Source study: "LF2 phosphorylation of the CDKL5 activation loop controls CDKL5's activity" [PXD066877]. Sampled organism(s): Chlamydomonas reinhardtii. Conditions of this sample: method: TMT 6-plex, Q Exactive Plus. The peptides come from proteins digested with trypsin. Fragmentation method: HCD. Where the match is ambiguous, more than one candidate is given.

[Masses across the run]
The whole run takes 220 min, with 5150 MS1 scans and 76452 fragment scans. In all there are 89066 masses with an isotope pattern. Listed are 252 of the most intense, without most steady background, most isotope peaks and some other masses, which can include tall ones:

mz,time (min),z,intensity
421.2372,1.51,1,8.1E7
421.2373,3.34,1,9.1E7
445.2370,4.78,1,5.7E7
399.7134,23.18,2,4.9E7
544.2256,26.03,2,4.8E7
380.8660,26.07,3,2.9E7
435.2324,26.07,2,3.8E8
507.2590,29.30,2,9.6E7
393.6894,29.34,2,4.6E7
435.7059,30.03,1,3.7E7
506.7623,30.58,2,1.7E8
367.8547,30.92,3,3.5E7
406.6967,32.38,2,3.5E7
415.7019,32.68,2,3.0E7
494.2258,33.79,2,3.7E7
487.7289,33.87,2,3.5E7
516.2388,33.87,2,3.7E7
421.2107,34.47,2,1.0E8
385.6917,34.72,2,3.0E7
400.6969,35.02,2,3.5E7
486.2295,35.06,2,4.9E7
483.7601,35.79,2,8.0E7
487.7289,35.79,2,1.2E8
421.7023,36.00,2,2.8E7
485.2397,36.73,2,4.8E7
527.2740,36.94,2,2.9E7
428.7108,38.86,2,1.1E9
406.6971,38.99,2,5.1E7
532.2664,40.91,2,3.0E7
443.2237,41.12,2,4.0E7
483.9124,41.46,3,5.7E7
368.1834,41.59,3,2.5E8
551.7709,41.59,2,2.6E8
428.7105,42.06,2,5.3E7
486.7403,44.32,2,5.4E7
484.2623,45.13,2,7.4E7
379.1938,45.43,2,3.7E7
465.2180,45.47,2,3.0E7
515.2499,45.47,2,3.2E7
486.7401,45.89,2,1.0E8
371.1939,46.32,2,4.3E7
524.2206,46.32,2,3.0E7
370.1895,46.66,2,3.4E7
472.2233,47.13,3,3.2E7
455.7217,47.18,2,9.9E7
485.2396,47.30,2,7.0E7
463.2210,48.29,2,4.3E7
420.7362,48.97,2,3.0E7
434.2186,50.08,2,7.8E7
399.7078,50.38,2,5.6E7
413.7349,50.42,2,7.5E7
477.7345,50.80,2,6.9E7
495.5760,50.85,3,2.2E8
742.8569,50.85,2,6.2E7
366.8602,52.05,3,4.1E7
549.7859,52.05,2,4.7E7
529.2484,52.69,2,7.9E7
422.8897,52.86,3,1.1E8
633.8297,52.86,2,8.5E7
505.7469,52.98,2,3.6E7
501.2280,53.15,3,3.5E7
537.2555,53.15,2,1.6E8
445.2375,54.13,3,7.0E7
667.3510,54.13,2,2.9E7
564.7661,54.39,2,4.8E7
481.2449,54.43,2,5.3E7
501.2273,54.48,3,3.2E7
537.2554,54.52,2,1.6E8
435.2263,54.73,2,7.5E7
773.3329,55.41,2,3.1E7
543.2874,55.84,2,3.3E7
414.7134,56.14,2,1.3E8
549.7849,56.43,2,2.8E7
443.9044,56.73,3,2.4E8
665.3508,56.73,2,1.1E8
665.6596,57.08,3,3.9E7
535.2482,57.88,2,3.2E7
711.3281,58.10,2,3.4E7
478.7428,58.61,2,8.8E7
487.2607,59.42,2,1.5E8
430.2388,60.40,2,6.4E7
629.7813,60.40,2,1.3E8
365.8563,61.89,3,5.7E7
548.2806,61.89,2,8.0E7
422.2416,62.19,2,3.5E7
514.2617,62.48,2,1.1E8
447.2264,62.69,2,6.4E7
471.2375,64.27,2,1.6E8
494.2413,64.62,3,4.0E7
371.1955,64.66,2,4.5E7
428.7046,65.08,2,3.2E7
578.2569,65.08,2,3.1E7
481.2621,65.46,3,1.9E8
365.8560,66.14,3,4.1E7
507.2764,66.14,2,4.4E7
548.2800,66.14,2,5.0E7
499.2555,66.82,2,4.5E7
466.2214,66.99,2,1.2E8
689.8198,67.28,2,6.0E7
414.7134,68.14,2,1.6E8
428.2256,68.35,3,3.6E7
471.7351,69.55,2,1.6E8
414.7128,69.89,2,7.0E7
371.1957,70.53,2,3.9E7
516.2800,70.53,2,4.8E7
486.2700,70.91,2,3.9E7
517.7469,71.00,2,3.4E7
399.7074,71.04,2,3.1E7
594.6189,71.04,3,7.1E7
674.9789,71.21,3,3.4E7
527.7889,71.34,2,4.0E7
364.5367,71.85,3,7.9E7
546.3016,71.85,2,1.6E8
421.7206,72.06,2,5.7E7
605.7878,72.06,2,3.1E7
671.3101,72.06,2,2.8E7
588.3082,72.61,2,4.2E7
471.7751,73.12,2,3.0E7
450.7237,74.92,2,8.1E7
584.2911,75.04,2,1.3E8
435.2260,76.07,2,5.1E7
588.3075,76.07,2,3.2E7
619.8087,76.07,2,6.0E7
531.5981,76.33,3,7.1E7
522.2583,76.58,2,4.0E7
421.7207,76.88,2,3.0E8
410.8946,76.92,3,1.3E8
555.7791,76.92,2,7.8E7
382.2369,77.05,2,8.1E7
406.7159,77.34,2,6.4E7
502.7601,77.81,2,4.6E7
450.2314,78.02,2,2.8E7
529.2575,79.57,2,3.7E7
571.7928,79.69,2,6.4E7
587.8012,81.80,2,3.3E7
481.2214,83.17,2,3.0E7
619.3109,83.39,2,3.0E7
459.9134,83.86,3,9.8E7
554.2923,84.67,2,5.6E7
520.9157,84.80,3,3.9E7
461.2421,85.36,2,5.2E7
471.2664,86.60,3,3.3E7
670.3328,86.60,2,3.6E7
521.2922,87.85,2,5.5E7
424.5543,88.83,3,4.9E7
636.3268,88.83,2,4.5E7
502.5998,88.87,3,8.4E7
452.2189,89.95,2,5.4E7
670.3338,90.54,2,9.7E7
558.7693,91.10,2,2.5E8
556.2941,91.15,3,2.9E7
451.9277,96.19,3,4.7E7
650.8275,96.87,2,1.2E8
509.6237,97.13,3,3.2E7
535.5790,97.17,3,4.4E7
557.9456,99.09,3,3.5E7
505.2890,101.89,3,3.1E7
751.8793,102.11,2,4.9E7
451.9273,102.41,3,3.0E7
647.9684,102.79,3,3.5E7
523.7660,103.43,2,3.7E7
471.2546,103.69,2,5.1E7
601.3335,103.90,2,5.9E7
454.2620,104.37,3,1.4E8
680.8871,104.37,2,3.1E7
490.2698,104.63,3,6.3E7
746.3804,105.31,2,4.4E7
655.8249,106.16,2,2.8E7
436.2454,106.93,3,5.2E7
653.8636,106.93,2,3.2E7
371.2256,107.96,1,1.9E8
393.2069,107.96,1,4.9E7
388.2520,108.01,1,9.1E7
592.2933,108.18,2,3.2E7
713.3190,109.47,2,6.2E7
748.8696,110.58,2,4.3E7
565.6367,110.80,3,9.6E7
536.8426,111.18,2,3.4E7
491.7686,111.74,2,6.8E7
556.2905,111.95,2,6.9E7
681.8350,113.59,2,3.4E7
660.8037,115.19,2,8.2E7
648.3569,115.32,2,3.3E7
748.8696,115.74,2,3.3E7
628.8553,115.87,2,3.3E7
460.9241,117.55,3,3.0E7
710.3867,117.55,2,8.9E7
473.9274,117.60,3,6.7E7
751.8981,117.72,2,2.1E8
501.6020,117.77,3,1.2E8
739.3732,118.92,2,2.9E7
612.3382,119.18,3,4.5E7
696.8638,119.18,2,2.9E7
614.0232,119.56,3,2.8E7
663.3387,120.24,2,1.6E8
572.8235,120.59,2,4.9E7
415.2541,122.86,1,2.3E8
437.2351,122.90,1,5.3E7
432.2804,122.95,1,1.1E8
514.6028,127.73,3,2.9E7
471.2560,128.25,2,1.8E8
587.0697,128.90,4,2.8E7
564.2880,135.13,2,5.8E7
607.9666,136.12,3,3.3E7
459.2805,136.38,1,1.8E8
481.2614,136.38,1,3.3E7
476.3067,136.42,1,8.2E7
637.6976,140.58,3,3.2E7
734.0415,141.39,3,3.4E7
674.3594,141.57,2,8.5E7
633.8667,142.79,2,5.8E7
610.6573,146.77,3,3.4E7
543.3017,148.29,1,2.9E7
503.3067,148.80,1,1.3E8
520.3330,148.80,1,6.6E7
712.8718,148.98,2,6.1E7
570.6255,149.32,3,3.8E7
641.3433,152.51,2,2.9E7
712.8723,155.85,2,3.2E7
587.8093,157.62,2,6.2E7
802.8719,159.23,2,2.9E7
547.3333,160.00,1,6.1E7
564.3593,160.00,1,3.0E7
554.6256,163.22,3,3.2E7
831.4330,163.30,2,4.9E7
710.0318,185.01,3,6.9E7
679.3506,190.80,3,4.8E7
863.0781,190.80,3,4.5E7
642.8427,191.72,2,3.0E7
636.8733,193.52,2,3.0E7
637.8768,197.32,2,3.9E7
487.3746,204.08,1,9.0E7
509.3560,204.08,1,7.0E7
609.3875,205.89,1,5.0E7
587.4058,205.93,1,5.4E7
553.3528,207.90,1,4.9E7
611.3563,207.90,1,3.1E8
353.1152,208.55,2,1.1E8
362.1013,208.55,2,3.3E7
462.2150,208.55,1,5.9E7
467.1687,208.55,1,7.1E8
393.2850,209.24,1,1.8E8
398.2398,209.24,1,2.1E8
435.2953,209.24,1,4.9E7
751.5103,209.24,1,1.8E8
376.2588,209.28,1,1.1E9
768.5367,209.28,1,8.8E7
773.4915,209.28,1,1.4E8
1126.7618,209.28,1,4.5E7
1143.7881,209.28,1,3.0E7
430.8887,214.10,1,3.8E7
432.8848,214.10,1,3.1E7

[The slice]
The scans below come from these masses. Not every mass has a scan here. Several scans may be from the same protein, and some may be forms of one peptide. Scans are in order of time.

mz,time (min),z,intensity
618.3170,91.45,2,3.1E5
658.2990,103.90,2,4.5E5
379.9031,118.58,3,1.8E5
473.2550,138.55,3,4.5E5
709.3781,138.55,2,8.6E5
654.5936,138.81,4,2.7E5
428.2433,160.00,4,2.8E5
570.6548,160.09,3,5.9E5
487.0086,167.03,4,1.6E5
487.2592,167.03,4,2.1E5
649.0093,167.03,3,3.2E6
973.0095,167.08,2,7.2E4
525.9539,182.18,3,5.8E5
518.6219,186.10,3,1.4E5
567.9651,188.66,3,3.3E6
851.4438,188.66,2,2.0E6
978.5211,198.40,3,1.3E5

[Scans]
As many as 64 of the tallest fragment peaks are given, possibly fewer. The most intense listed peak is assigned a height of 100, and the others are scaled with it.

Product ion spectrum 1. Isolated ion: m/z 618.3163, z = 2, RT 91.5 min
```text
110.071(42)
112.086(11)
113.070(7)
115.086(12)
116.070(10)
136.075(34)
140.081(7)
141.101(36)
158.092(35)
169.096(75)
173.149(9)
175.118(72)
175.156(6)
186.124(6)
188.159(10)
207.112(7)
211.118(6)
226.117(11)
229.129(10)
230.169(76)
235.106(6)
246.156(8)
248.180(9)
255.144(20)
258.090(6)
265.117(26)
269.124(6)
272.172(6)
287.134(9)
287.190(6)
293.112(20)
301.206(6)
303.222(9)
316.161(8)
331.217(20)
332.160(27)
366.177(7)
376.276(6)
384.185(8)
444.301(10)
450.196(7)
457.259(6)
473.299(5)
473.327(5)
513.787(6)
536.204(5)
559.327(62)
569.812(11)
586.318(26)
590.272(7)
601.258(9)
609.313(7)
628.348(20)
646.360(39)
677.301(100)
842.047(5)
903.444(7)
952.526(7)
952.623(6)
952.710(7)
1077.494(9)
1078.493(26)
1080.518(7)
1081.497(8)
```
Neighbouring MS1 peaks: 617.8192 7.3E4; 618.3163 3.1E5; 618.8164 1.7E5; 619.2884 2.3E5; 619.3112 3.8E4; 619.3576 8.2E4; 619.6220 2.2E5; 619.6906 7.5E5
Peptide call: [+229.1629]-TLDSPC[+57.0215]SAR [99%]
Protein: Uncharacterized protein (CHLRE_12g545850v5, A8IY81)
Marked peaks: 112.086 Imm-R-NH3, 158.092 y1-NH3, 175.118 y1, 229.129 y2-NH3, 230.169 tag ion, 246.156 y2, 303.222 a1, 316.161 y3-NH3, 331.217 b1, 444.301 b2, 559.327 b3, 590.272 y5, 609.313 prec-H2O++, 628.348 b4-H2O, 646.360 b4, 677.301 y6, 903.444 b6

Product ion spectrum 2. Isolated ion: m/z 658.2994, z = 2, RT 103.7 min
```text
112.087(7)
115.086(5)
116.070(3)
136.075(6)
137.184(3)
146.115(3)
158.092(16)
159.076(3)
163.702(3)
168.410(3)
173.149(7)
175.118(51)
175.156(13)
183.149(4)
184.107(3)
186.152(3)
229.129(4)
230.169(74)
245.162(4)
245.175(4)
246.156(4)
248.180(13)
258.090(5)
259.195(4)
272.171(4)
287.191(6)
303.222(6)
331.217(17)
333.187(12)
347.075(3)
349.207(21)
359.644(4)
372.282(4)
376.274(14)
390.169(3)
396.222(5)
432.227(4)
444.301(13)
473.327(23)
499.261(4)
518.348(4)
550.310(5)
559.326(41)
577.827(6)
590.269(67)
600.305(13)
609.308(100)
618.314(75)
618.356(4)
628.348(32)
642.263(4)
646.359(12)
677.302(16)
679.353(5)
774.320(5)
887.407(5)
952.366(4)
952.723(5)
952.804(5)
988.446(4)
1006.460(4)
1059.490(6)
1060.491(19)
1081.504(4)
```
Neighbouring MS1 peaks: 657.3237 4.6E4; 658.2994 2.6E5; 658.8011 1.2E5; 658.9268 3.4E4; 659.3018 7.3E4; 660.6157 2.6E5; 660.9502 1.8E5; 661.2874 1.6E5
Relative to scan 1, the neutral mass is about 79.97 Da heavier. Recurring here: that scan's b1, b2, b3, y1, y2 and y5.
Peptide call: [+229.1629]-TLDS[+79.9663]PC[+57.0215]SAR [99%]
Protein: Uncharacterized protein (CHLRE_12g545850v5, A8IY81)
Marked peaks: 112.087 Imm-R-NH3, 158.092 y1-NH3, 159.076 SA internal, 175.118 y1, 229.129 y2-NH3, 230.169 tag ion, 246.156 y2, 258.090 PC[+57.0215] internal, 303.222 a1, 331.217 b1, 333.187 y3, 444.301 b2, 559.326 b3, 590.269 y5, 609.308 prec-H3PO4++, 628.348 b4-H3PO4, 774.320 y7-H3PO4, 887.407 y8-H3PO4

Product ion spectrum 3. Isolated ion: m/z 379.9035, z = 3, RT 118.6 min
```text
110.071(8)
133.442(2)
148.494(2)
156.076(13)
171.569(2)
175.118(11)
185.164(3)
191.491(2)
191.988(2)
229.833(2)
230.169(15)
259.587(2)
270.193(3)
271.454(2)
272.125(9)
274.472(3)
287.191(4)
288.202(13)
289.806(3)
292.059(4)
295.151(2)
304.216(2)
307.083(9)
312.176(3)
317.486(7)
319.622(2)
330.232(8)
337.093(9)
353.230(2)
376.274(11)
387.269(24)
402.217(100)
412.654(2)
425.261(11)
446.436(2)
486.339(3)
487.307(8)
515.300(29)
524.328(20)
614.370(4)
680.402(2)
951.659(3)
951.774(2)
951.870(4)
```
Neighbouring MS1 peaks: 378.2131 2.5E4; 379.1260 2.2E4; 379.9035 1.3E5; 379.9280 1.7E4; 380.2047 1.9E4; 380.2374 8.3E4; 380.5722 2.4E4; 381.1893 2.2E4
Peptide call: [+229.1629]-GDIVVLRH [98%]
Protein: Uncharacterized protein (CHLRE_12g545850v5, A8IY81)
Marked peaks: 110.071 Imm-H, 156.076 y1, 230.169 tag ion, 270.193 LR internal, 287.191 b1, 295.151 y2-NH3, 312.176 y2, 402.217 b2, 425.261 y3, 487.307 a3, 515.300 b3, 524.328 y4, 614.370 b4

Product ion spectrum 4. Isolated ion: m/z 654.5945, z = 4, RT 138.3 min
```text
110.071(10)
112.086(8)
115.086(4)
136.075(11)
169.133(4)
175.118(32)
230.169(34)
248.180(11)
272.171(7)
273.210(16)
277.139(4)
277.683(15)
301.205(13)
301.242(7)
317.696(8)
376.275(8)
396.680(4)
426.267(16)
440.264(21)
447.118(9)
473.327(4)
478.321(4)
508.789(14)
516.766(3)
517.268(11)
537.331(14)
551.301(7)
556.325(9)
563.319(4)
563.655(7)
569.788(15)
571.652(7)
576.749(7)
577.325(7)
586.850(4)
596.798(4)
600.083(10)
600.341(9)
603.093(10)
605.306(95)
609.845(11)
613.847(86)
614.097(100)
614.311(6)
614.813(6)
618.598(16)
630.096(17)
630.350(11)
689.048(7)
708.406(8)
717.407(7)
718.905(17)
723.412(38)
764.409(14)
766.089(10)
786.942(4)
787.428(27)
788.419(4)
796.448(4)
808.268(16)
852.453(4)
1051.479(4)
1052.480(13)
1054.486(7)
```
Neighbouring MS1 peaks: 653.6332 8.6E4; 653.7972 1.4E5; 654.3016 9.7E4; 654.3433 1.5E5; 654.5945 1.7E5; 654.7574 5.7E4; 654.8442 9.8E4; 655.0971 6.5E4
Peptide call: [+229.1629]-APRPVEPLT[+79.9663]YTHRPGPM[+15.9949]ITR with an M+1 precursor [30%]; or [+229.1629]-APRPVEPLTY[+79.9663]THRPGPM[+15.9949]ITR with an M+1 precursor [15%]; or [+229.1629]-APRPVEPLTYT[+79.9663]HRPGPM[+15.9949]ITR with an M+1 precursor [15%]; or [+229.1629]-APRPVEPLTYTHRPGPM[+15.9949]IT[+79.9663]R with an M+1 precursor [5%]
The doubt is over which residue is modified.
Protein: Uncharacterized protein (CHLRE_12g545850v5, A8IY81), if the peptide is right
Marked peaks for the first candidate: 110.071 Imm-H, 112.086 Imm-R-NH3, 136.075 Imm-Y, 175.118 y1, 230.169 tag ion, 273.210 a1, 277.683 b3++, 301.205 b1, 317.696 b4-NH3++, 440.264 b6++, 537.331 b3-NH3, 586.850 b9-H3PO4++, 718.905 b11-H3PO4++, 723.412 y7-CH4SO, 787.428 b12-H3PO4++

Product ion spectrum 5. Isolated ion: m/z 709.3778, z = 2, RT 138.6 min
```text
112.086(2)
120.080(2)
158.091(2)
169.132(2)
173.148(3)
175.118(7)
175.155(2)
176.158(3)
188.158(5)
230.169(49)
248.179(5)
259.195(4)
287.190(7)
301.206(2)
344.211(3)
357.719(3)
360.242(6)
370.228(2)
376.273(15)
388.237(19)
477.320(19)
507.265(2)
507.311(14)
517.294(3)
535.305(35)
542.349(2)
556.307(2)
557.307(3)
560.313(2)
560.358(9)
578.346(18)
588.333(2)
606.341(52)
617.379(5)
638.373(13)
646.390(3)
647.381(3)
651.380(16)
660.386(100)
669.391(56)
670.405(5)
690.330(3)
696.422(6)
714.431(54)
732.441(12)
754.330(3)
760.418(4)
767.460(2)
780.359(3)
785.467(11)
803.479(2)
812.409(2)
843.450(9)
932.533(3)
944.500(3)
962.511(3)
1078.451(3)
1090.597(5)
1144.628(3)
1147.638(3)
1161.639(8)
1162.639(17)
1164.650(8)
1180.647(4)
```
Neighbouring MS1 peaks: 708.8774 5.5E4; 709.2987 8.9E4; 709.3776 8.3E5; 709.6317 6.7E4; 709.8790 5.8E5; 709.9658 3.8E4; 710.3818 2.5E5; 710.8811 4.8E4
Peptide call: [+229.1629]-GTFAPGT[+79.9663]TK[+229.1629] [99%]
Protein: Uncharacterized protein (CHLRE_12g545850v5, A8IY81)
Marked peaks: 120.080 Imm-F, 230.169 tag ion, 259.195 a1, 287.190 b1, 357.719 y5-H3PO4++, 360.242 a2, 370.228 b2-H2O, 376.273 y1, 388.237 b2, 477.320 y2, 507.311 a3, 517.294 b3-H2O, 535.305 b3, 560.358 y3-H3PO4, 578.346 a4, 588.333 b4-H2O, 606.341 b4, 617.379 y4-H3PO4, 660.386 prec-H3PO4++, 714.431 y5-H3PO4, 760.418 b6, 785.467 y6-H3PO4, 812.409 y5, 843.450 b7-H3PO4, 932.533 y7-H3PO4, 944.500 b8-H3PO4

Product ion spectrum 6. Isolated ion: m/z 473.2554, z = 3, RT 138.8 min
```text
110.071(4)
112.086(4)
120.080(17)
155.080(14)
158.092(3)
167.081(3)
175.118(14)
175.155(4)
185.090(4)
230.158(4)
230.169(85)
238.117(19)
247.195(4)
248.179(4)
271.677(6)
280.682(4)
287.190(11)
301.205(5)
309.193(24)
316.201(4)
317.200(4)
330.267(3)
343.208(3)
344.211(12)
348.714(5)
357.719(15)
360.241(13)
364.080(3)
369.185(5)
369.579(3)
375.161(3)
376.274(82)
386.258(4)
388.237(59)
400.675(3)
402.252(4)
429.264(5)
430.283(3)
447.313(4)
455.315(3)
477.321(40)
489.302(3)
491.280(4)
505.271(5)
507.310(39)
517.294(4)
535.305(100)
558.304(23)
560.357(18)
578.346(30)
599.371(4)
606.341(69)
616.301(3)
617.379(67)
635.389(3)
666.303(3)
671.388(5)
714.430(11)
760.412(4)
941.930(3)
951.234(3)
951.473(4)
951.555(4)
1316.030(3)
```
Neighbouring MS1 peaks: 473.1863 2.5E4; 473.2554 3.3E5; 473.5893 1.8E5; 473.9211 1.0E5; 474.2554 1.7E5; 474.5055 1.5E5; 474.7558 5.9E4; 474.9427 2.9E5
The same neutral mass as scan 5, at another charge and at about the same time. The peaks in common include scan 5's b1, b2, b3, b4, b6, y1 and y2.
Peptide call: [+229.1629]-GTFAPGT[+79.9663]TK[+229.1629] [98%]
Protein: Uncharacterized protein (CHLRE_12g545850v5, A8IY81)
Marked peaks: 120.080 Imm-F, 155.080 PG internal, 230.158 y2-H2O++, 230.169 tag ion, 280.682 y3-H3PO4++, 287.190 b1, 309.193 y4-H3PO4++, 357.719 y5-H3PO4++, 360.241 a2, 376.274 y1, 388.237 b2, 477.321 y2, 507.310 a3, 517.294 b3-H2O, 535.305 b3, 560.357 y3-H3PO4, 578.346 a4, 606.341 b4, 617.379 y4-H3PO4, 714.430 y5-H3PO4, 760.412 b6

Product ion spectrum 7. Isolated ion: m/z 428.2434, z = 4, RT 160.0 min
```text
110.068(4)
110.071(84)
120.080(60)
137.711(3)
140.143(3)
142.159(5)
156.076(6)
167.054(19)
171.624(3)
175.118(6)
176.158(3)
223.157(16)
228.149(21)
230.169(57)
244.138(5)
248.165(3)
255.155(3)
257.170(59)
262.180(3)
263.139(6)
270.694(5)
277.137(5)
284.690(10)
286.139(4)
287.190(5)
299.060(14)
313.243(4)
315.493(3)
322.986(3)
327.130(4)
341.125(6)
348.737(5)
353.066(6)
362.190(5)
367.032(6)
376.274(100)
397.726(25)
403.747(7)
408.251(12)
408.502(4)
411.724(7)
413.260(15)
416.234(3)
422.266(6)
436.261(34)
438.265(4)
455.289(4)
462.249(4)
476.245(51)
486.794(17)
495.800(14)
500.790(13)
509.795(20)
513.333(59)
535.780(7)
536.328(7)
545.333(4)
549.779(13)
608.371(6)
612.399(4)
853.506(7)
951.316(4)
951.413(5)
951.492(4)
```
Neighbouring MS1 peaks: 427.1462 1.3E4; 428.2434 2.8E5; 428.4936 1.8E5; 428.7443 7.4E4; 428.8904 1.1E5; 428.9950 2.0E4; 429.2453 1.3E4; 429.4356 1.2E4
Peptide call: [+229.1629]-RS[+79.9663]LGVEFVHK[+229.1629] [99%]
Protein: Uncharacterized protein (CHLRE_12g545850v5, A8IY81)
Marked peaks: 110.071 Imm-H, 120.080 Imm-F, 228.149 b2-H3PO4++, 230.169 tag ion, 257.170 y2++, 277.137 b2++, 284.690 b3-H3PO4++, 286.139 GVE internal, 362.190 b4++, 376.274 y1, 403.747 prec-H3PO4++++, 411.724 b5++, 455.289 b2-H3PO4, 476.245 b6++, 500.790 b7-H3PO4++, 513.333 y2, 549.779 b7++, 612.399 y3, 853.506 b6-H3PO4

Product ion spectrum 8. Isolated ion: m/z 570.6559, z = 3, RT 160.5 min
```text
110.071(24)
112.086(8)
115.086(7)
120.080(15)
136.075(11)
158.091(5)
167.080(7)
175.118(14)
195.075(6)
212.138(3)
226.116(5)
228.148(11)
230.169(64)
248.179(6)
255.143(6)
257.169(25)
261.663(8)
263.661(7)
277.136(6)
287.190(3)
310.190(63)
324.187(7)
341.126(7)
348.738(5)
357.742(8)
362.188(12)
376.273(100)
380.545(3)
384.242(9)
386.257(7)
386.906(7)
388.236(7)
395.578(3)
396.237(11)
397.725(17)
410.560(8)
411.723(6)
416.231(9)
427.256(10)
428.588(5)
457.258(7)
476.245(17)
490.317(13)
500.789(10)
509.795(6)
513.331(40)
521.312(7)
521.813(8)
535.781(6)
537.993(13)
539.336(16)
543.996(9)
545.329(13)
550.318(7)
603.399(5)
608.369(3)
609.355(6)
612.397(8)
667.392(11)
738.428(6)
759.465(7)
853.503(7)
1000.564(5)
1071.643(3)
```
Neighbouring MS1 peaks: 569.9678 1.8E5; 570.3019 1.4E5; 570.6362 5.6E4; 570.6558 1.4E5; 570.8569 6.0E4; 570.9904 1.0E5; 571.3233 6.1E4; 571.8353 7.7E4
The same neutral mass as scan 7, in a different charge state and at about the same time. Recurring here: that scan's b2++, b4++, b5++, b6++, y1, y2, y2++ and y3.
Peptide call: [+229.1629]-RS[+79.9663]LGVEFVHK[+229.1629] [99%]
Protein: Uncharacterized protein (CHLRE_12g545850v5, A8IY81)
Marked peaks: 110.071 Imm-H, 112.086 Imm-R-NH3, 120.080 Imm-F, 228.148 b2-H3PO4++, 230.169 tag ion, 257.169 y2++, 277.136 b2++, 362.188 b4++, 376.273 y1, 411.723 b5++, 427.256 b6-H3PO4++, 476.245 b6++, 500.789 b7-H3PO4++, 513.331 y2, 537.993 prec-H3PO4+++, 550.318 b8-H3PO4++, 612.397 y3, 759.465 y4, 853.503 b6-H3PO4, 1000.564 b7-H3PO4

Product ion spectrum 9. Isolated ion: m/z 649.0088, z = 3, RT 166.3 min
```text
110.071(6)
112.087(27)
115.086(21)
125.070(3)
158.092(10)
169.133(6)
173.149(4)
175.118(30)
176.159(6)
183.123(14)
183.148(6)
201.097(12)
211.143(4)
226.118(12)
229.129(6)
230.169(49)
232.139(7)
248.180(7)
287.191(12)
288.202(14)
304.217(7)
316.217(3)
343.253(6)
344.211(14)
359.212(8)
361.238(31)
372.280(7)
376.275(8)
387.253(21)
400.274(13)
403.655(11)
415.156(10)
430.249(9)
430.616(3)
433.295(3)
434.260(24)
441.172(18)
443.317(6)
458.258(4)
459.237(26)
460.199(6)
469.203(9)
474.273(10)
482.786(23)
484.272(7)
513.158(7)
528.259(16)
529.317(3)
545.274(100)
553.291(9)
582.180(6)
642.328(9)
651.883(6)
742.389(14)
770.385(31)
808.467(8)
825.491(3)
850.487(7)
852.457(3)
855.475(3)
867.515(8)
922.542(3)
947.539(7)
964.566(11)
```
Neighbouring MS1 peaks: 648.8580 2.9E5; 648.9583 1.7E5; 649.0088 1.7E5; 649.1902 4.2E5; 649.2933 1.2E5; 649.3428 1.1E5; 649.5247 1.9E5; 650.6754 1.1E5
Peptide call: [+229.1629]-EADPQLPPLTGVRS[+79.9663]R [80%]; or [+229.1629]-EADPQLPPLT[+79.9663]GVRSR [20%]
The doubt is over which residue is modified.
Protein: Uncharacterized protein (CHLRE_12g545850v5, A8IY81)
Marked peaks for the first candidate: 112.087 Imm-R-NH3, 158.092 y1-NH3, 175.118 y1, 230.169 tag ion, 359.212 b1, 430.249 b2, 434.260 y8-H3PO4++, 482.786 y9-H3PO4++, 545.274 b3, 642.328 b4, 651.883 y12-H3PO4++, 742.389 a5, 770.385 b5, 867.515 y8-H3PO4, 964.566 y9-H3PO4

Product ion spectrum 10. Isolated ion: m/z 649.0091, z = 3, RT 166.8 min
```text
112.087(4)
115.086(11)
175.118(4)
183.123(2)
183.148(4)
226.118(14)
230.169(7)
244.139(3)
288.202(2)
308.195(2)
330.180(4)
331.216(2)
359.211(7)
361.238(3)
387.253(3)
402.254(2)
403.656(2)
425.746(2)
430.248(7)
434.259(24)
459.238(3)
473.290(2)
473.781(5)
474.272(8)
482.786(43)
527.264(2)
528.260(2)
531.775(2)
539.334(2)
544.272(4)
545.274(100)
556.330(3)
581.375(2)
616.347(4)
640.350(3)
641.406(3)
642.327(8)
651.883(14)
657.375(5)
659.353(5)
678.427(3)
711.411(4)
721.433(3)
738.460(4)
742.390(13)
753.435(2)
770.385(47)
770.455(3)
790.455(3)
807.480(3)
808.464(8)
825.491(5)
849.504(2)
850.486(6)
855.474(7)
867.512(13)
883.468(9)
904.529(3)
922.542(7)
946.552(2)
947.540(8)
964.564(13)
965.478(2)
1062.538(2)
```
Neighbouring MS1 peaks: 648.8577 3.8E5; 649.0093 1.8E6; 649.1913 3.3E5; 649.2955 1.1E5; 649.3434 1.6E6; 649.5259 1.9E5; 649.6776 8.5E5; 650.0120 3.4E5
Peptide call: [+229.1629]-EADPQLPPLTGVRS[+79.9663]R [95%]
Protein: Uncharacterized protein (CHLRE_12g545850v5, A8IY81)
Marked peaks: 112.087 Imm-R-NH3, 175.118 y1, 226.118 PQ internal, 230.169 tag ion, 244.139 y2-H3PO4, 308.195 LPP internal, 331.216 a1, 359.211 b1, 402.254 a2, 430.248 b2, 434.259 y8-H3PO4++, 482.786 y9-H3PO4++, 527.264 b3-H2O, 531.775 y9++, 545.274 b3, 556.330 y5-H3PO4, 616.347 prec-H3PO4+++, 642.327 b4, 651.883 y12-H3PO4++, 657.375 y6-H3PO4, 742.390 a5, 770.385 b5, 770.455 y7-H3PO4, 855.474 a6, 867.512 y8-H3PO4, 883.468 b6, 964.564 y9-H3PO4, 1062.538 y9

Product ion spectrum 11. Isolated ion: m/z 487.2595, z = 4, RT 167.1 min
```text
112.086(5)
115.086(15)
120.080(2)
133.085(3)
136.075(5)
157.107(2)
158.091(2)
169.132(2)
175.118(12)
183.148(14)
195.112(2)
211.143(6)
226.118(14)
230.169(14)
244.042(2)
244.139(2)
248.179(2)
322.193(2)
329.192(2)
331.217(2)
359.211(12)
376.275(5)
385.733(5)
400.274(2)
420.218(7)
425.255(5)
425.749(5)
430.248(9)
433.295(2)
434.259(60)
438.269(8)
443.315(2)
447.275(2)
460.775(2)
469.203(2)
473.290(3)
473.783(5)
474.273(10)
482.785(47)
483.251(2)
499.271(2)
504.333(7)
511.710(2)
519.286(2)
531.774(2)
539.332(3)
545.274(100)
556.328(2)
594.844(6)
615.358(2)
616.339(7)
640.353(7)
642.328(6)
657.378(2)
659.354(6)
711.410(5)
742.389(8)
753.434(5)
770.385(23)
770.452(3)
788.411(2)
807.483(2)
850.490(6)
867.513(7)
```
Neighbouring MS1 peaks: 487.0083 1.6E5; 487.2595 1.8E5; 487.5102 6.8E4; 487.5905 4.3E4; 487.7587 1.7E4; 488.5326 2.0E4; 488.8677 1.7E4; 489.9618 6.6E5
Peptide call: [+229.1629]-EADPQLPPLTGVRS[+79.9663]R with an M+1 precursor [95%]
Protein: Uncharacterized protein (CHLRE_12g545850v5, A8IY81)
Marked peaks: 112.086 Imm-R-NH3, 157.107 y1-H2O, 158.091 y1-NH3, 175.118 y1, 183.148 LP-CO internal, 195.112 PP internal, 211.143 LP internal, 226.118 PQ internal, 230.169 tag ion, 244.139 y2-H3PO4, 329.192 y6-H3PO4++, 331.217 a1, 359.211 b1, 385.733 y7-H3PO4++, 430.248 b2, 434.259 y8-H3PO4++, 482.785 y9-H3PO4++, 483.251 y8++, 531.774 y9++, 539.332 y10-H3PO4++, 545.274 b3, 556.328 y5-H3PO4, 642.328 b4, 657.378 y6-H3PO4, 742.389 a5, 770.385 b5, 867.513 y8-H3PO4

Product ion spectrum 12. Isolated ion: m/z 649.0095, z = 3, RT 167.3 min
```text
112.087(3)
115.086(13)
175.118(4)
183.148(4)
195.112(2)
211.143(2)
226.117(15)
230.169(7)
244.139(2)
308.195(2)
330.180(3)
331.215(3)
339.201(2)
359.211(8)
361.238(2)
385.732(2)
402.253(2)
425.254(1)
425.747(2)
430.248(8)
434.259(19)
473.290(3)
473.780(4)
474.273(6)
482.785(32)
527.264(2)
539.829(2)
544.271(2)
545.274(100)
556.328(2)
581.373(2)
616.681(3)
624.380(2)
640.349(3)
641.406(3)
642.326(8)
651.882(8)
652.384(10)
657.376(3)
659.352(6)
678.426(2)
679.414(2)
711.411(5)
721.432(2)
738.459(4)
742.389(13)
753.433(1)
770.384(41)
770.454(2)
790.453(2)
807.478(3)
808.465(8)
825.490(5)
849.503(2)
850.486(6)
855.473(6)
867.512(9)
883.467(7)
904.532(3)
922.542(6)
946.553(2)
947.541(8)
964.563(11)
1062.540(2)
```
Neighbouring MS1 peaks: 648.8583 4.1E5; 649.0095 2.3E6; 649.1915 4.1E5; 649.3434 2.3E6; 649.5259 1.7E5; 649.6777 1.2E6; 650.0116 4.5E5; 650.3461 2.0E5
The same precursor as scan 10. Shared peaks include scan 10's b1, b2, b3, b4, b5, b6, y1 and y9.
Peptide call: [+229.1629]-EADPQLPPLTGVRS[+79.9663]R [95%]
Protein: Uncharacterized protein (CHLRE_12g545850v5, A8IY81)
Marked peaks: 112.087 Imm-R-NH3, 175.118 y1, 183.148 LP-CO internal, 195.112 PP internal, 211.143 LP internal, 226.117 PQ internal, 230.169 tag ion, 244.139 y2-H3PO4, 308.195 LPP internal, 331.215 a1, 339.201 PQL internal, 359.211 b1, 385.732 y7-H3PO4++, 402.253 a2, 430.248 b2, 434.259 y8-H3PO4++, 482.785 y9-H3PO4++, 527.264 b3-H2O, 545.274 b3, 556.328 y5-H3PO4, 624.380 PLTGVR internal, 642.326 b4, 651.882 y12-H3PO4++, 652.384 y12-H3PO4++ 13C, 657.376 y6-H3PO4, 742.389 a5, 770.384 b5, 770.454 y7-H3PO4, 855.473 a6, 867.512 y8-H3PO4, 883.467 b6, 964.563 y9-H3PO4, 1062.540 y9

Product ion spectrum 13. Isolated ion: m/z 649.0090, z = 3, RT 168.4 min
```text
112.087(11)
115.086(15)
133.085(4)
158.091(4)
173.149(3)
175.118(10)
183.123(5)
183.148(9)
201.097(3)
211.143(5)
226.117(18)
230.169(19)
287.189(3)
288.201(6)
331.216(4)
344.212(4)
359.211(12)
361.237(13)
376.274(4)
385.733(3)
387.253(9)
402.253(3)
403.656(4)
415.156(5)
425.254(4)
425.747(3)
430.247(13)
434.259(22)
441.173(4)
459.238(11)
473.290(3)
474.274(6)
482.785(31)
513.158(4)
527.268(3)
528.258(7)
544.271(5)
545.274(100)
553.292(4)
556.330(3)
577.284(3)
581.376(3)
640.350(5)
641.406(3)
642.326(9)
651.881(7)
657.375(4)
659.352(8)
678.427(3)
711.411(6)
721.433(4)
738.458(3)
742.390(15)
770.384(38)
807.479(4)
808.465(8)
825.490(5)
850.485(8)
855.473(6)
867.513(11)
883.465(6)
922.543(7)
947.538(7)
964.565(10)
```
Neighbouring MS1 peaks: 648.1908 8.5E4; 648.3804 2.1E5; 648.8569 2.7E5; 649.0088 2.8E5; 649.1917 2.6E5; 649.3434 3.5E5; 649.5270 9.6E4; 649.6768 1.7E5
Same precursor as scan 10, but 2 min later. Shared peaks include that scan's b1, b2, b3, b4, b5, b6 and y1.
Peptide call: [+229.1629]-EADPQLPPLTGVRS[+79.9663]R [85%]; or [+229.1629]-EADPQLPPLT[+79.9663]GVRSR [10%]
The doubt is over which residue is modified.
Protein: Uncharacterized protein (CHLRE_12g545850v5, A8IY81)
Marked peaks for the first candidate: 112.087 Imm-R-NH3, 158.091 y1-NH3, 175.118 y1, 183.148 LP-CO internal, 211.143 LP internal, 226.117 PQ internal, 230.169 tag ion, 331.216 a1, 359.211 b1, 385.733 y7-H3PO4++, 402.253 a2, 430.247 b2, 434.259 y8-H3PO4++, 482.785 y9-H3PO4++, 527.268 b3-H2O, 545.274 b3, 556.330 y5-H3PO4, 642.326 b4, 651.881 y12-H3PO4++, 657.375 y6-H3PO4, 742.390 a5, 770.384 b5, 855.473 a6, 867.513 y8-H3PO4, 883.465 b6, 964.565 y9-H3PO4

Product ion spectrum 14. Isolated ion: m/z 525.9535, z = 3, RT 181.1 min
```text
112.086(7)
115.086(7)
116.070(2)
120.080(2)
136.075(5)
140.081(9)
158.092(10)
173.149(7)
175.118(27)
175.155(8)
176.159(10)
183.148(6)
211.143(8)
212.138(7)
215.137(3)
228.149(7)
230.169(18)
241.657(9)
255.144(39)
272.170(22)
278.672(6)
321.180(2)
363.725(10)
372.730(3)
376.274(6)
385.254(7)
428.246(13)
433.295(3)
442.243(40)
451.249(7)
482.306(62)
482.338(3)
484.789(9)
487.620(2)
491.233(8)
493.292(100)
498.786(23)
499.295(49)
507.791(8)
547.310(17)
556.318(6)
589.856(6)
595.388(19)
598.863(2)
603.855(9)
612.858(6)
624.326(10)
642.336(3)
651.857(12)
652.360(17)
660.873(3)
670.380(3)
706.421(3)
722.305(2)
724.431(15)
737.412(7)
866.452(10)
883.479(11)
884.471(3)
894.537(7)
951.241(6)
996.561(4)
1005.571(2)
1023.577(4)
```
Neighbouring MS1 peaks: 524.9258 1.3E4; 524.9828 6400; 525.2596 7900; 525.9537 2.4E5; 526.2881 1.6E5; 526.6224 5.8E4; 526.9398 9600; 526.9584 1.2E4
Peptide call: [+229.1629]-S[+79.9663]REGLELPLPR [99%]
Protein: Uncharacterized protein (CHLRE_12g545850v5, A8IY81)
Marked peaks: 112.086 Imm-R-NH3, 158.092 y1-NH3, 175.118 y1, 183.148 LP-CO internal, 211.143 LP internal, 228.149 b2-H3PO4++, 230.169 tag ion, 241.657 y4++, 255.144 y2-NH3, 272.170 y2, 321.180 b4-H3PO4++, 385.254 y3, 442.243 b6-H3PO4++, 482.306 y4, 491.233 b6++, 493.292 prec-H3PO4+++, 498.786 b7-H3PO4++, 547.310 b8-H3PO4++, 595.388 y5, 603.855 b9-H3PO4++, 706.421 y6-H2O, 722.305 b4-NH3, 724.431 y6, 883.479 b6-H3PO4, 894.537 y8, 996.561 b7-H3PO4, 1005.571 y9-H2O, 1023.577 y9

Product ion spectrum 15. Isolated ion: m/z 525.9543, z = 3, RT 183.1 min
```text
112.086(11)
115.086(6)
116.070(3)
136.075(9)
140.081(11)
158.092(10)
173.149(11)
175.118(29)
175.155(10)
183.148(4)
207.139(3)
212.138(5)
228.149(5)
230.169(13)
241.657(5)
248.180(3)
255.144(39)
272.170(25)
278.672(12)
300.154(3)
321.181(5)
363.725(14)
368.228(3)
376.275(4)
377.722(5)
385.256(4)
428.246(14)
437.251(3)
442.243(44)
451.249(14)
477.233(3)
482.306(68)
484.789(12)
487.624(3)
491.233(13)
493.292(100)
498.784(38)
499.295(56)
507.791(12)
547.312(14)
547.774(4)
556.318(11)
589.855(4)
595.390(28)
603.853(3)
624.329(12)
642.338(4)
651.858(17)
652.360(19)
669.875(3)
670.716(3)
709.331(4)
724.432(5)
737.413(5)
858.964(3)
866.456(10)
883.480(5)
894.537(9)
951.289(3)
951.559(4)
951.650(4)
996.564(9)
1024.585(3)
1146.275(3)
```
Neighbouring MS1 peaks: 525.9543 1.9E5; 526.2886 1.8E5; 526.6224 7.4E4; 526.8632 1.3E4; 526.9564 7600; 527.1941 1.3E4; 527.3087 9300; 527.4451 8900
The same precursor as scan 14, but 2 min later. Shared peaks include scan 14's y1, y2, y3, y4, y4++, y5, y6 and y8.
Peptide call: [+229.1629]-S[+79.9663]REGLELPLPR [99%]
Protein: Uncharacterized protein (CHLRE_12g545850v5, A8IY81)
Marked peaks: 112.086 Imm-R-NH3, 158.092 y1-NH3, 175.118 y1, 228.149 b2-H3PO4++, 230.169 tag ion, 241.657 y4++, 255.144 y2-NH3, 272.170 y2, 300.154 EGL internal, 321.181 b4-H3PO4++, 368.228 y3-NH3, 377.722 b5-H3PO4++, 385.256 y3, 442.243 b6-H3PO4++, 482.306 y4, 491.233 b6++, 493.292 prec-H3PO4+++, 498.784 b7-H3PO4++, 547.312 b8-H3PO4++, 547.774 b7++, 595.390 y5, 603.853 b9-H3PO4++, 724.432 y6, 883.480 b6-H3PO4, 894.537 y8, 996.564 b7-H3PO4

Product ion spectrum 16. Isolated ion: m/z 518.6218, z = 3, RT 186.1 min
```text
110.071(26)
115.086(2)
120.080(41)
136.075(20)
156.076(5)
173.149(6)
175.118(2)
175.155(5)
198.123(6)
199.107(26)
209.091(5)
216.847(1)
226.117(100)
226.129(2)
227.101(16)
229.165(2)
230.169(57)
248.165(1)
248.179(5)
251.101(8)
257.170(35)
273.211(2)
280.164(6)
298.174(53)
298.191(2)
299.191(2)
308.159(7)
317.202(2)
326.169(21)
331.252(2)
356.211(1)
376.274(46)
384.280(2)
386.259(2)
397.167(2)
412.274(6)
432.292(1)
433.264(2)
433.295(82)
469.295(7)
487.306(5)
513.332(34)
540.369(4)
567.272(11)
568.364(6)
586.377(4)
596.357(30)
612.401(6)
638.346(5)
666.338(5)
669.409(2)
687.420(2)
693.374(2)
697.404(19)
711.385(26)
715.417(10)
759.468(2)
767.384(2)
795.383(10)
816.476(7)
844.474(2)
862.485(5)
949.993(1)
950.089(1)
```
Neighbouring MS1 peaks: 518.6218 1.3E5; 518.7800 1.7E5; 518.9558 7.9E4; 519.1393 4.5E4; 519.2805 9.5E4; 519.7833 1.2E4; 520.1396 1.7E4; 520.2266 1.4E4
Against scan 7, this peptide measures about 156.10 Da lighter. Shared peaks include scan 7's y1, y2, y2++ and y3.
Peptide call: [+229.1629]-S[+79.9663]LGVEFVHK[+229.1629] [99%]
Protein: Uncharacterized protein (CHLRE_12g545850v5, A8IY81)
Marked peaks: 110.071 Imm-H, 120.080 Imm-F, 230.169 tag ion, 257.170 y2++, 298.191 y3-NH3++, 376.274 y1, 397.167 b1, 412.274 b2-H3PO4, 469.295 b3-H3PO4, 513.332 y2, 567.272 b3, 568.364 b4-H3PO4, 612.401 y3, 638.346 a4, 666.338 b4, 697.404 b5-H3PO4, 759.468 y4, 767.384 a5, 795.383 b5, 844.474 b6-H3PO4

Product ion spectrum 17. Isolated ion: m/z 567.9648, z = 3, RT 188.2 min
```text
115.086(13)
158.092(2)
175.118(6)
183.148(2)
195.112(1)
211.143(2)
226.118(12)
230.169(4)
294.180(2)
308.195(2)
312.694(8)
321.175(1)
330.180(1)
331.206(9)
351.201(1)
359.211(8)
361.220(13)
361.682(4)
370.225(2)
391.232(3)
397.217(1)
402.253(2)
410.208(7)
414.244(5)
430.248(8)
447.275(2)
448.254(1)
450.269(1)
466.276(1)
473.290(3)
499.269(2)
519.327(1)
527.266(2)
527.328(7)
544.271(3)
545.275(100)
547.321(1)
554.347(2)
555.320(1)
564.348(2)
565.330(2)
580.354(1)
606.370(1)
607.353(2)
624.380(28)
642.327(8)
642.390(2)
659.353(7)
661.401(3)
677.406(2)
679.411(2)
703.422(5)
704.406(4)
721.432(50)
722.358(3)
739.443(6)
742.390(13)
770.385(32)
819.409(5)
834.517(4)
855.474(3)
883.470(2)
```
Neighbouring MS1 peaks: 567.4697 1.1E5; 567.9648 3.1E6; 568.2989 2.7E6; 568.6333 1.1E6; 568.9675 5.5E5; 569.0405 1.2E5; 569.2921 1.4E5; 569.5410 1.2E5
Compared with scan 13, the neutral mass is about 243.13 Da lighter. Recurring here: scan 13's b1, b2, b3, b4, b5, b6 and y1.
Peptide call: [+229.1629]-EADPQLPPLT[+79.9663]GVR [99%]
Protein: Uncharacterized protein (CHLRE_12g545850v5, A8IY81)
Marked peaks: 158.092 y1-NH3, 175.118 y1, 183.148 LP-CO internal, 195.112 PP internal, 211.143 LP internal, 226.118 PQ internal, 230.169 tag ion, 308.195 LPP internal, 312.694 y6-H3PO4++, 331.206 y3, 359.211 b1, 361.220 y7-H3PO4++, 361.682 y6++, 402.253 a2, 410.208 y7++, 414.244 y4-H3PO4, 430.248 b2, 527.266 b3-H2O, 527.328 y5-H3PO4, 545.275 b3, 624.380 y6-H3PO4, 642.327 b4, 721.432 y7-H3PO4, 722.358 y6, 742.390 a5, 770.385 b5, 819.409 y7, 834.517 y8-H3PO4, 855.474 a6, 883.470 b6

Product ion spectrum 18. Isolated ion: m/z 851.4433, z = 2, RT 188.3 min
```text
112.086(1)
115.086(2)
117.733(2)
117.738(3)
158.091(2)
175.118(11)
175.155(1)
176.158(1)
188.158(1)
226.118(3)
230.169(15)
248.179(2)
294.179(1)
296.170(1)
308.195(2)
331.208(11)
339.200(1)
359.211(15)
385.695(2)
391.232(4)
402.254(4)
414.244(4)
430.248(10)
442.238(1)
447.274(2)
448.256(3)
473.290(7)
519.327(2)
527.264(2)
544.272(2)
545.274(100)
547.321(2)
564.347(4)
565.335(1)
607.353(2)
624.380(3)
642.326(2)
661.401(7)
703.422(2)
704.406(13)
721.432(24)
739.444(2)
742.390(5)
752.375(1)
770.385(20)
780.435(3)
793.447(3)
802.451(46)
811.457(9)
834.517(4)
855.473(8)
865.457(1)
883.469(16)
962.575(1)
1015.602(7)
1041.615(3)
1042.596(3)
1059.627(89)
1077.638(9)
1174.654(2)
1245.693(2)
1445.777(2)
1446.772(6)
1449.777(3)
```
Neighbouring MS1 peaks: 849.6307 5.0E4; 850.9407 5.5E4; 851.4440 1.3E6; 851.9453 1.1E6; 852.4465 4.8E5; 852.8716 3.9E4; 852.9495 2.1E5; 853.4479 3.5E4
The same neutral mass as scan 17, at another charge and at about the same time. Shared peaks include that scan's b1, b2, b3, b4, b5, b6, y1 and y3.
Peptide call: [+229.1629]-EADPQLPPLT[+79.9663]GVR [99%]
Protein: Uncharacterized protein (CHLRE_12g545850v5, A8IY81)
Marked peaks: 112.086 Imm-R-NH3, 158.091 y1-NH3, 175.118 y1, 226.118 PQ internal, 230.169 tag ion, 308.195 LPP internal, 331.208 y3, 339.200 PQL internal, 359.211 b1, 402.254 a2, 414.244 y4-H3PO4, 430.248 b2, 527.264 b3-H2O, 545.274 b3, 624.380 y6-H3PO4, 642.326 b4, 721.432 y7-H3PO4, 742.390 a5, 752.375 b5-H2O, 770.385 b5, 802.451 prec-H3PO4++, 834.517 y8-H3PO4, 855.473 a6, 865.457 b6-H2O, 883.469 b6, 962.575 y9-H3PO4, 1059.627 y10-H3PO4, 1174.654 y11-H3PO4, 1245.693 y12-H3PO4

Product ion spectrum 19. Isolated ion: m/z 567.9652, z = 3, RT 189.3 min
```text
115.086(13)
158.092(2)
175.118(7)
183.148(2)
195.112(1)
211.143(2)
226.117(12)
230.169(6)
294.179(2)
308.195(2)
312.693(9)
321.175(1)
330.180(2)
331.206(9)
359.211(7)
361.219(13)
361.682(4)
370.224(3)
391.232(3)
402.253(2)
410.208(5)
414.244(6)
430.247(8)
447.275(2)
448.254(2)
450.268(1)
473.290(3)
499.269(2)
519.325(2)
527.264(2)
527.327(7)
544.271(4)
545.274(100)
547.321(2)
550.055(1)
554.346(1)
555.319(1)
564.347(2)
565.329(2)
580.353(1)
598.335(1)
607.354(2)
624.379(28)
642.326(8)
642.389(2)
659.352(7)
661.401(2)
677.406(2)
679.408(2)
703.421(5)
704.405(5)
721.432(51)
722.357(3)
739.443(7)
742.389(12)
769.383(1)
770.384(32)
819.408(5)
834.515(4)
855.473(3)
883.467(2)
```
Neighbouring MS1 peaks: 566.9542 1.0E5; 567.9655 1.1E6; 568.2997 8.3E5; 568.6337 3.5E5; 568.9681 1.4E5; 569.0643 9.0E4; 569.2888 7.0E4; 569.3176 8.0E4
The same precursor as scan 17. Shared peaks include scan 17's b5, b6, y1, y3, y6, y6++, y7 and y7++.
Peptide call: [+229.1629]-EADPQLPPLT[+79.9663]GVR [99%]
Protein: Uncharacterized protein (CHLRE_12g545850v5, A8IY81)
Marked peaks: 158.092 y1-NH3, 175.118 y1, 183.148 LP-CO internal, 195.112 PP internal, 211.143 LP internal, 226.117 PQ internal, 230.169 tag ion, 308.195 LPP internal, 312.693 y6-H3PO4++, 331.206 y3, 359.211 b1, 361.219 y7-H3PO4++, 361.682 y6++, 402.253 a2, 410.208 y7++, 414.244 y4-H3PO4, 430.247 b2, 527.264 b3-H2O, 527.327 y5-H3PO4, 545.274 b3, 624.379 y6-H3PO4, 642.326 b4, 721.432 y7-H3PO4, 722.357 y6, 742.389 a5, 770.384 b5, 819.408 y7, 834.515 y8-H3PO4, 855.473 a6, 883.467 b6

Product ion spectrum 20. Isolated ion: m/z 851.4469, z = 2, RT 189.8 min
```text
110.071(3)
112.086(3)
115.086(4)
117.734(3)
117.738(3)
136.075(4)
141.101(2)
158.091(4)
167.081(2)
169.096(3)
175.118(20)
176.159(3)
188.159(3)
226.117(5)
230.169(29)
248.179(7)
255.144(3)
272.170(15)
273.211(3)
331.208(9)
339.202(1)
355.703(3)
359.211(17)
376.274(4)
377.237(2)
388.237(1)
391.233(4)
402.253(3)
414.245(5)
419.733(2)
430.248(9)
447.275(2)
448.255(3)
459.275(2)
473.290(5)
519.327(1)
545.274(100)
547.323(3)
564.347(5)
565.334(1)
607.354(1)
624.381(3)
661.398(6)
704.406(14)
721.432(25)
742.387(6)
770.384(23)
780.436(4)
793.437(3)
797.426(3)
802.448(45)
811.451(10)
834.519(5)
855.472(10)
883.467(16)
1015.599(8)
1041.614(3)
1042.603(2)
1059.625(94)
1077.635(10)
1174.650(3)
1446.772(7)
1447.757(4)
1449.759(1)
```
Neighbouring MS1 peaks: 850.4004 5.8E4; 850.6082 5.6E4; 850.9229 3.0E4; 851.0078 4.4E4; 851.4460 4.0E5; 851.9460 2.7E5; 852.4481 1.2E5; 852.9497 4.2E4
The same neutral mass as scan 19, at another charge. The peaks in common include scan 19's b1, b2, b3, b5, b6, y1 and y3.
Peptide call: [+229.1629]-EADPQLPPLT[+79.9663]GVR [99%]
Protein: Uncharacterized protein (CHLRE_12g545850v5, A8IY81)
Marked peaks: 112.086 Imm-R-NH3, 158.091 y1-NH3, 175.118 y1, 226.117 PQ internal, 230.169 tag ion, 331.208 y3, 339.202 PQL internal, 359.211 b1, 402.253 a2, 414.245 y4-H3PO4, 430.248 b2, 545.274 b3, 624.381 y6-H3PO4, 721.432 y7-H3PO4, 742.387 a5, 770.384 b5, 802.448 prec-H3PO4++, 834.519 y8-H3PO4, 855.472 a6, 883.467 b6, 1059.625 y10-H3PO4, 1174.650 y11-H3PO4

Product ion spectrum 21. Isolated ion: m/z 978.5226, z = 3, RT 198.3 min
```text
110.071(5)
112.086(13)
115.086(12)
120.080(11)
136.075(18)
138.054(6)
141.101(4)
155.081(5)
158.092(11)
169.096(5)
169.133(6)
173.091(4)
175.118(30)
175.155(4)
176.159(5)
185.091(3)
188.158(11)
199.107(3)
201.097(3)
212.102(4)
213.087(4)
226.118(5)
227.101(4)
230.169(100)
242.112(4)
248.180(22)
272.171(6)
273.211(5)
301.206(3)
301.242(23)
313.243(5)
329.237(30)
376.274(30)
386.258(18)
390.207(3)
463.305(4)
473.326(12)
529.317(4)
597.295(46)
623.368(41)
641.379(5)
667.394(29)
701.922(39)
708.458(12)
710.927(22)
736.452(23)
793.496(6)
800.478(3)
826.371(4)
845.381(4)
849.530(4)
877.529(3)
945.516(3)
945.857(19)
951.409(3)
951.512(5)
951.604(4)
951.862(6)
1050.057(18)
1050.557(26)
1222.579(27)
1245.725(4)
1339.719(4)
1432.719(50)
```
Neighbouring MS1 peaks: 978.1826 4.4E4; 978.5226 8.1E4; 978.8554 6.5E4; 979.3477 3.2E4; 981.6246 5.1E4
Peptide call: [+229.1629]-VGPGT[+79.9663]IPPK[+229.1629]DPLPWLNDGTTYR with an M+1 precursor [90%]
Protein: Uncharacterized protein (CHLRE_12g545850v5, A8IY81)
Marked peaks: 112.086 Imm-R-NH3, 136.075 Imm-Y, 155.081 GP internal, 158.092 y1-NH3, 175.118 y1, 185.091 DP-CO internal, 212.102 GPG internal, 213.087 DP internal, 230.169 tag ion, 301.242 a1, 329.237 b1, 386.258 b2, 597.295 y5, 623.368 b5-H3PO4, 667.394 PPK[+229.1629]D internal, 701.922 b10-H3PO4++, 736.452 b6-H3PO4, 826.371 y7, 877.529 PPK[+229.1629]DPL internal, 945.516 prec-H3PO4+++, 945.857 prec-H3PO4+++ 13C, 1050.057 y16++, 1050.557 y16++ 13C, 1222.579 y10, 1432.719 y12

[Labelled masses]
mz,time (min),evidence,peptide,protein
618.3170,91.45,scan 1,[+229.1629]-TLDSPC[+57.0215]SAR,Uncharacterized protein (A8IY81)
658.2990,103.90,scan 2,[+229.1629]-TLDS[+79.9663]PC[+57.0215]SAR,Uncharacterized protein (A8IY81)
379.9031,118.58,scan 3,[+229.1629]-GDIVVLRH,Uncharacterized protein (A8IY81)
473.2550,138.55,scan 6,[+229.1629]-GTFAPGT[+79.9663]TK[+229.1629],Uncharacterized protein (A8IY81)
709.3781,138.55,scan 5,[+229.1629]-GTFAPGT[+79.9663]TK[+229.1629],Uncharacterized protein (A8IY81)
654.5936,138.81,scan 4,[+229.1629]-APRPVEPLT[+79.9663]YTHRPGPM[+15.9949]ITR with an M+1 precursor (only a guess),"Uncharacterized protein (A8IY81), if the peptide is right"
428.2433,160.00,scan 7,[+229.1629]-RS[+79.9663]LGVEFVHK[+229.1629],Uncharacterized protein (A8IY81)
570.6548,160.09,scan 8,[+229.1629]-RS[+79.9663]LGVEFVHK[+229.1629],Uncharacterized protein (A8IY81)
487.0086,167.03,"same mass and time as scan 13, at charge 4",[+229.1629]-EADPQLPPLTGVRS[+79.9663]R (site uncertain),Uncharacterized protein (A8IY81)
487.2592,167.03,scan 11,[+229.1629]-EADPQLPPLTGVRS[+79.9663]R with an M+1 precursor,Uncharacterized protein (A8IY81)
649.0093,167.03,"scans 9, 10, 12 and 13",[+229.1629]-EADPQLPPLTGVRS[+79.9663]R,Uncharacterized protein (A8IY81)
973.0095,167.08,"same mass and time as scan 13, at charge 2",[+229.1629]-EADPQLPPLTGVRS[+79.9663]R (site uncertain),Uncharacterized protein (A8IY81)
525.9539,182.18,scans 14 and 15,[+229.1629]-S[+79.9663]REGLELPLPR,Uncharacterized protein (A8IY81)
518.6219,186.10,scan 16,[+229.1629]-S[+79.9663]LGVEFVHK[+229.1629],Uncharacterized protein (A8IY81)
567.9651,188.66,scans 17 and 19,[+229.1629]-EADPQLPPLT[+79.9663]GVR,Uncharacterized protein (A8IY81)
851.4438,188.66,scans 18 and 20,[+229.1629]-EADPQLPPLT[+79.9663]GVR,Uncharacterized protein (A8IY81)
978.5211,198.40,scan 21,[+229.1629]-VGPGT[+79.9663]IPPK[+229.1629]DPLPWLNDGTTYR with an M+1 precursor,Uncharacterized protein (A8IY81)

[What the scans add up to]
- Scans 1, 2, 3, 5, 6, 7, 8, 9, 10, 11, 12, 13, 14, 15, 16, 17, 18, 19, 20 and 21: 9 peptides of Uncharacterized protein (CHLRE_12g545850v5, A8IY81). These scans cover residues 9-17, 191-212, 250-283, 296-304 and 384-391 of its 391 residues. Scan 4 may belong here too.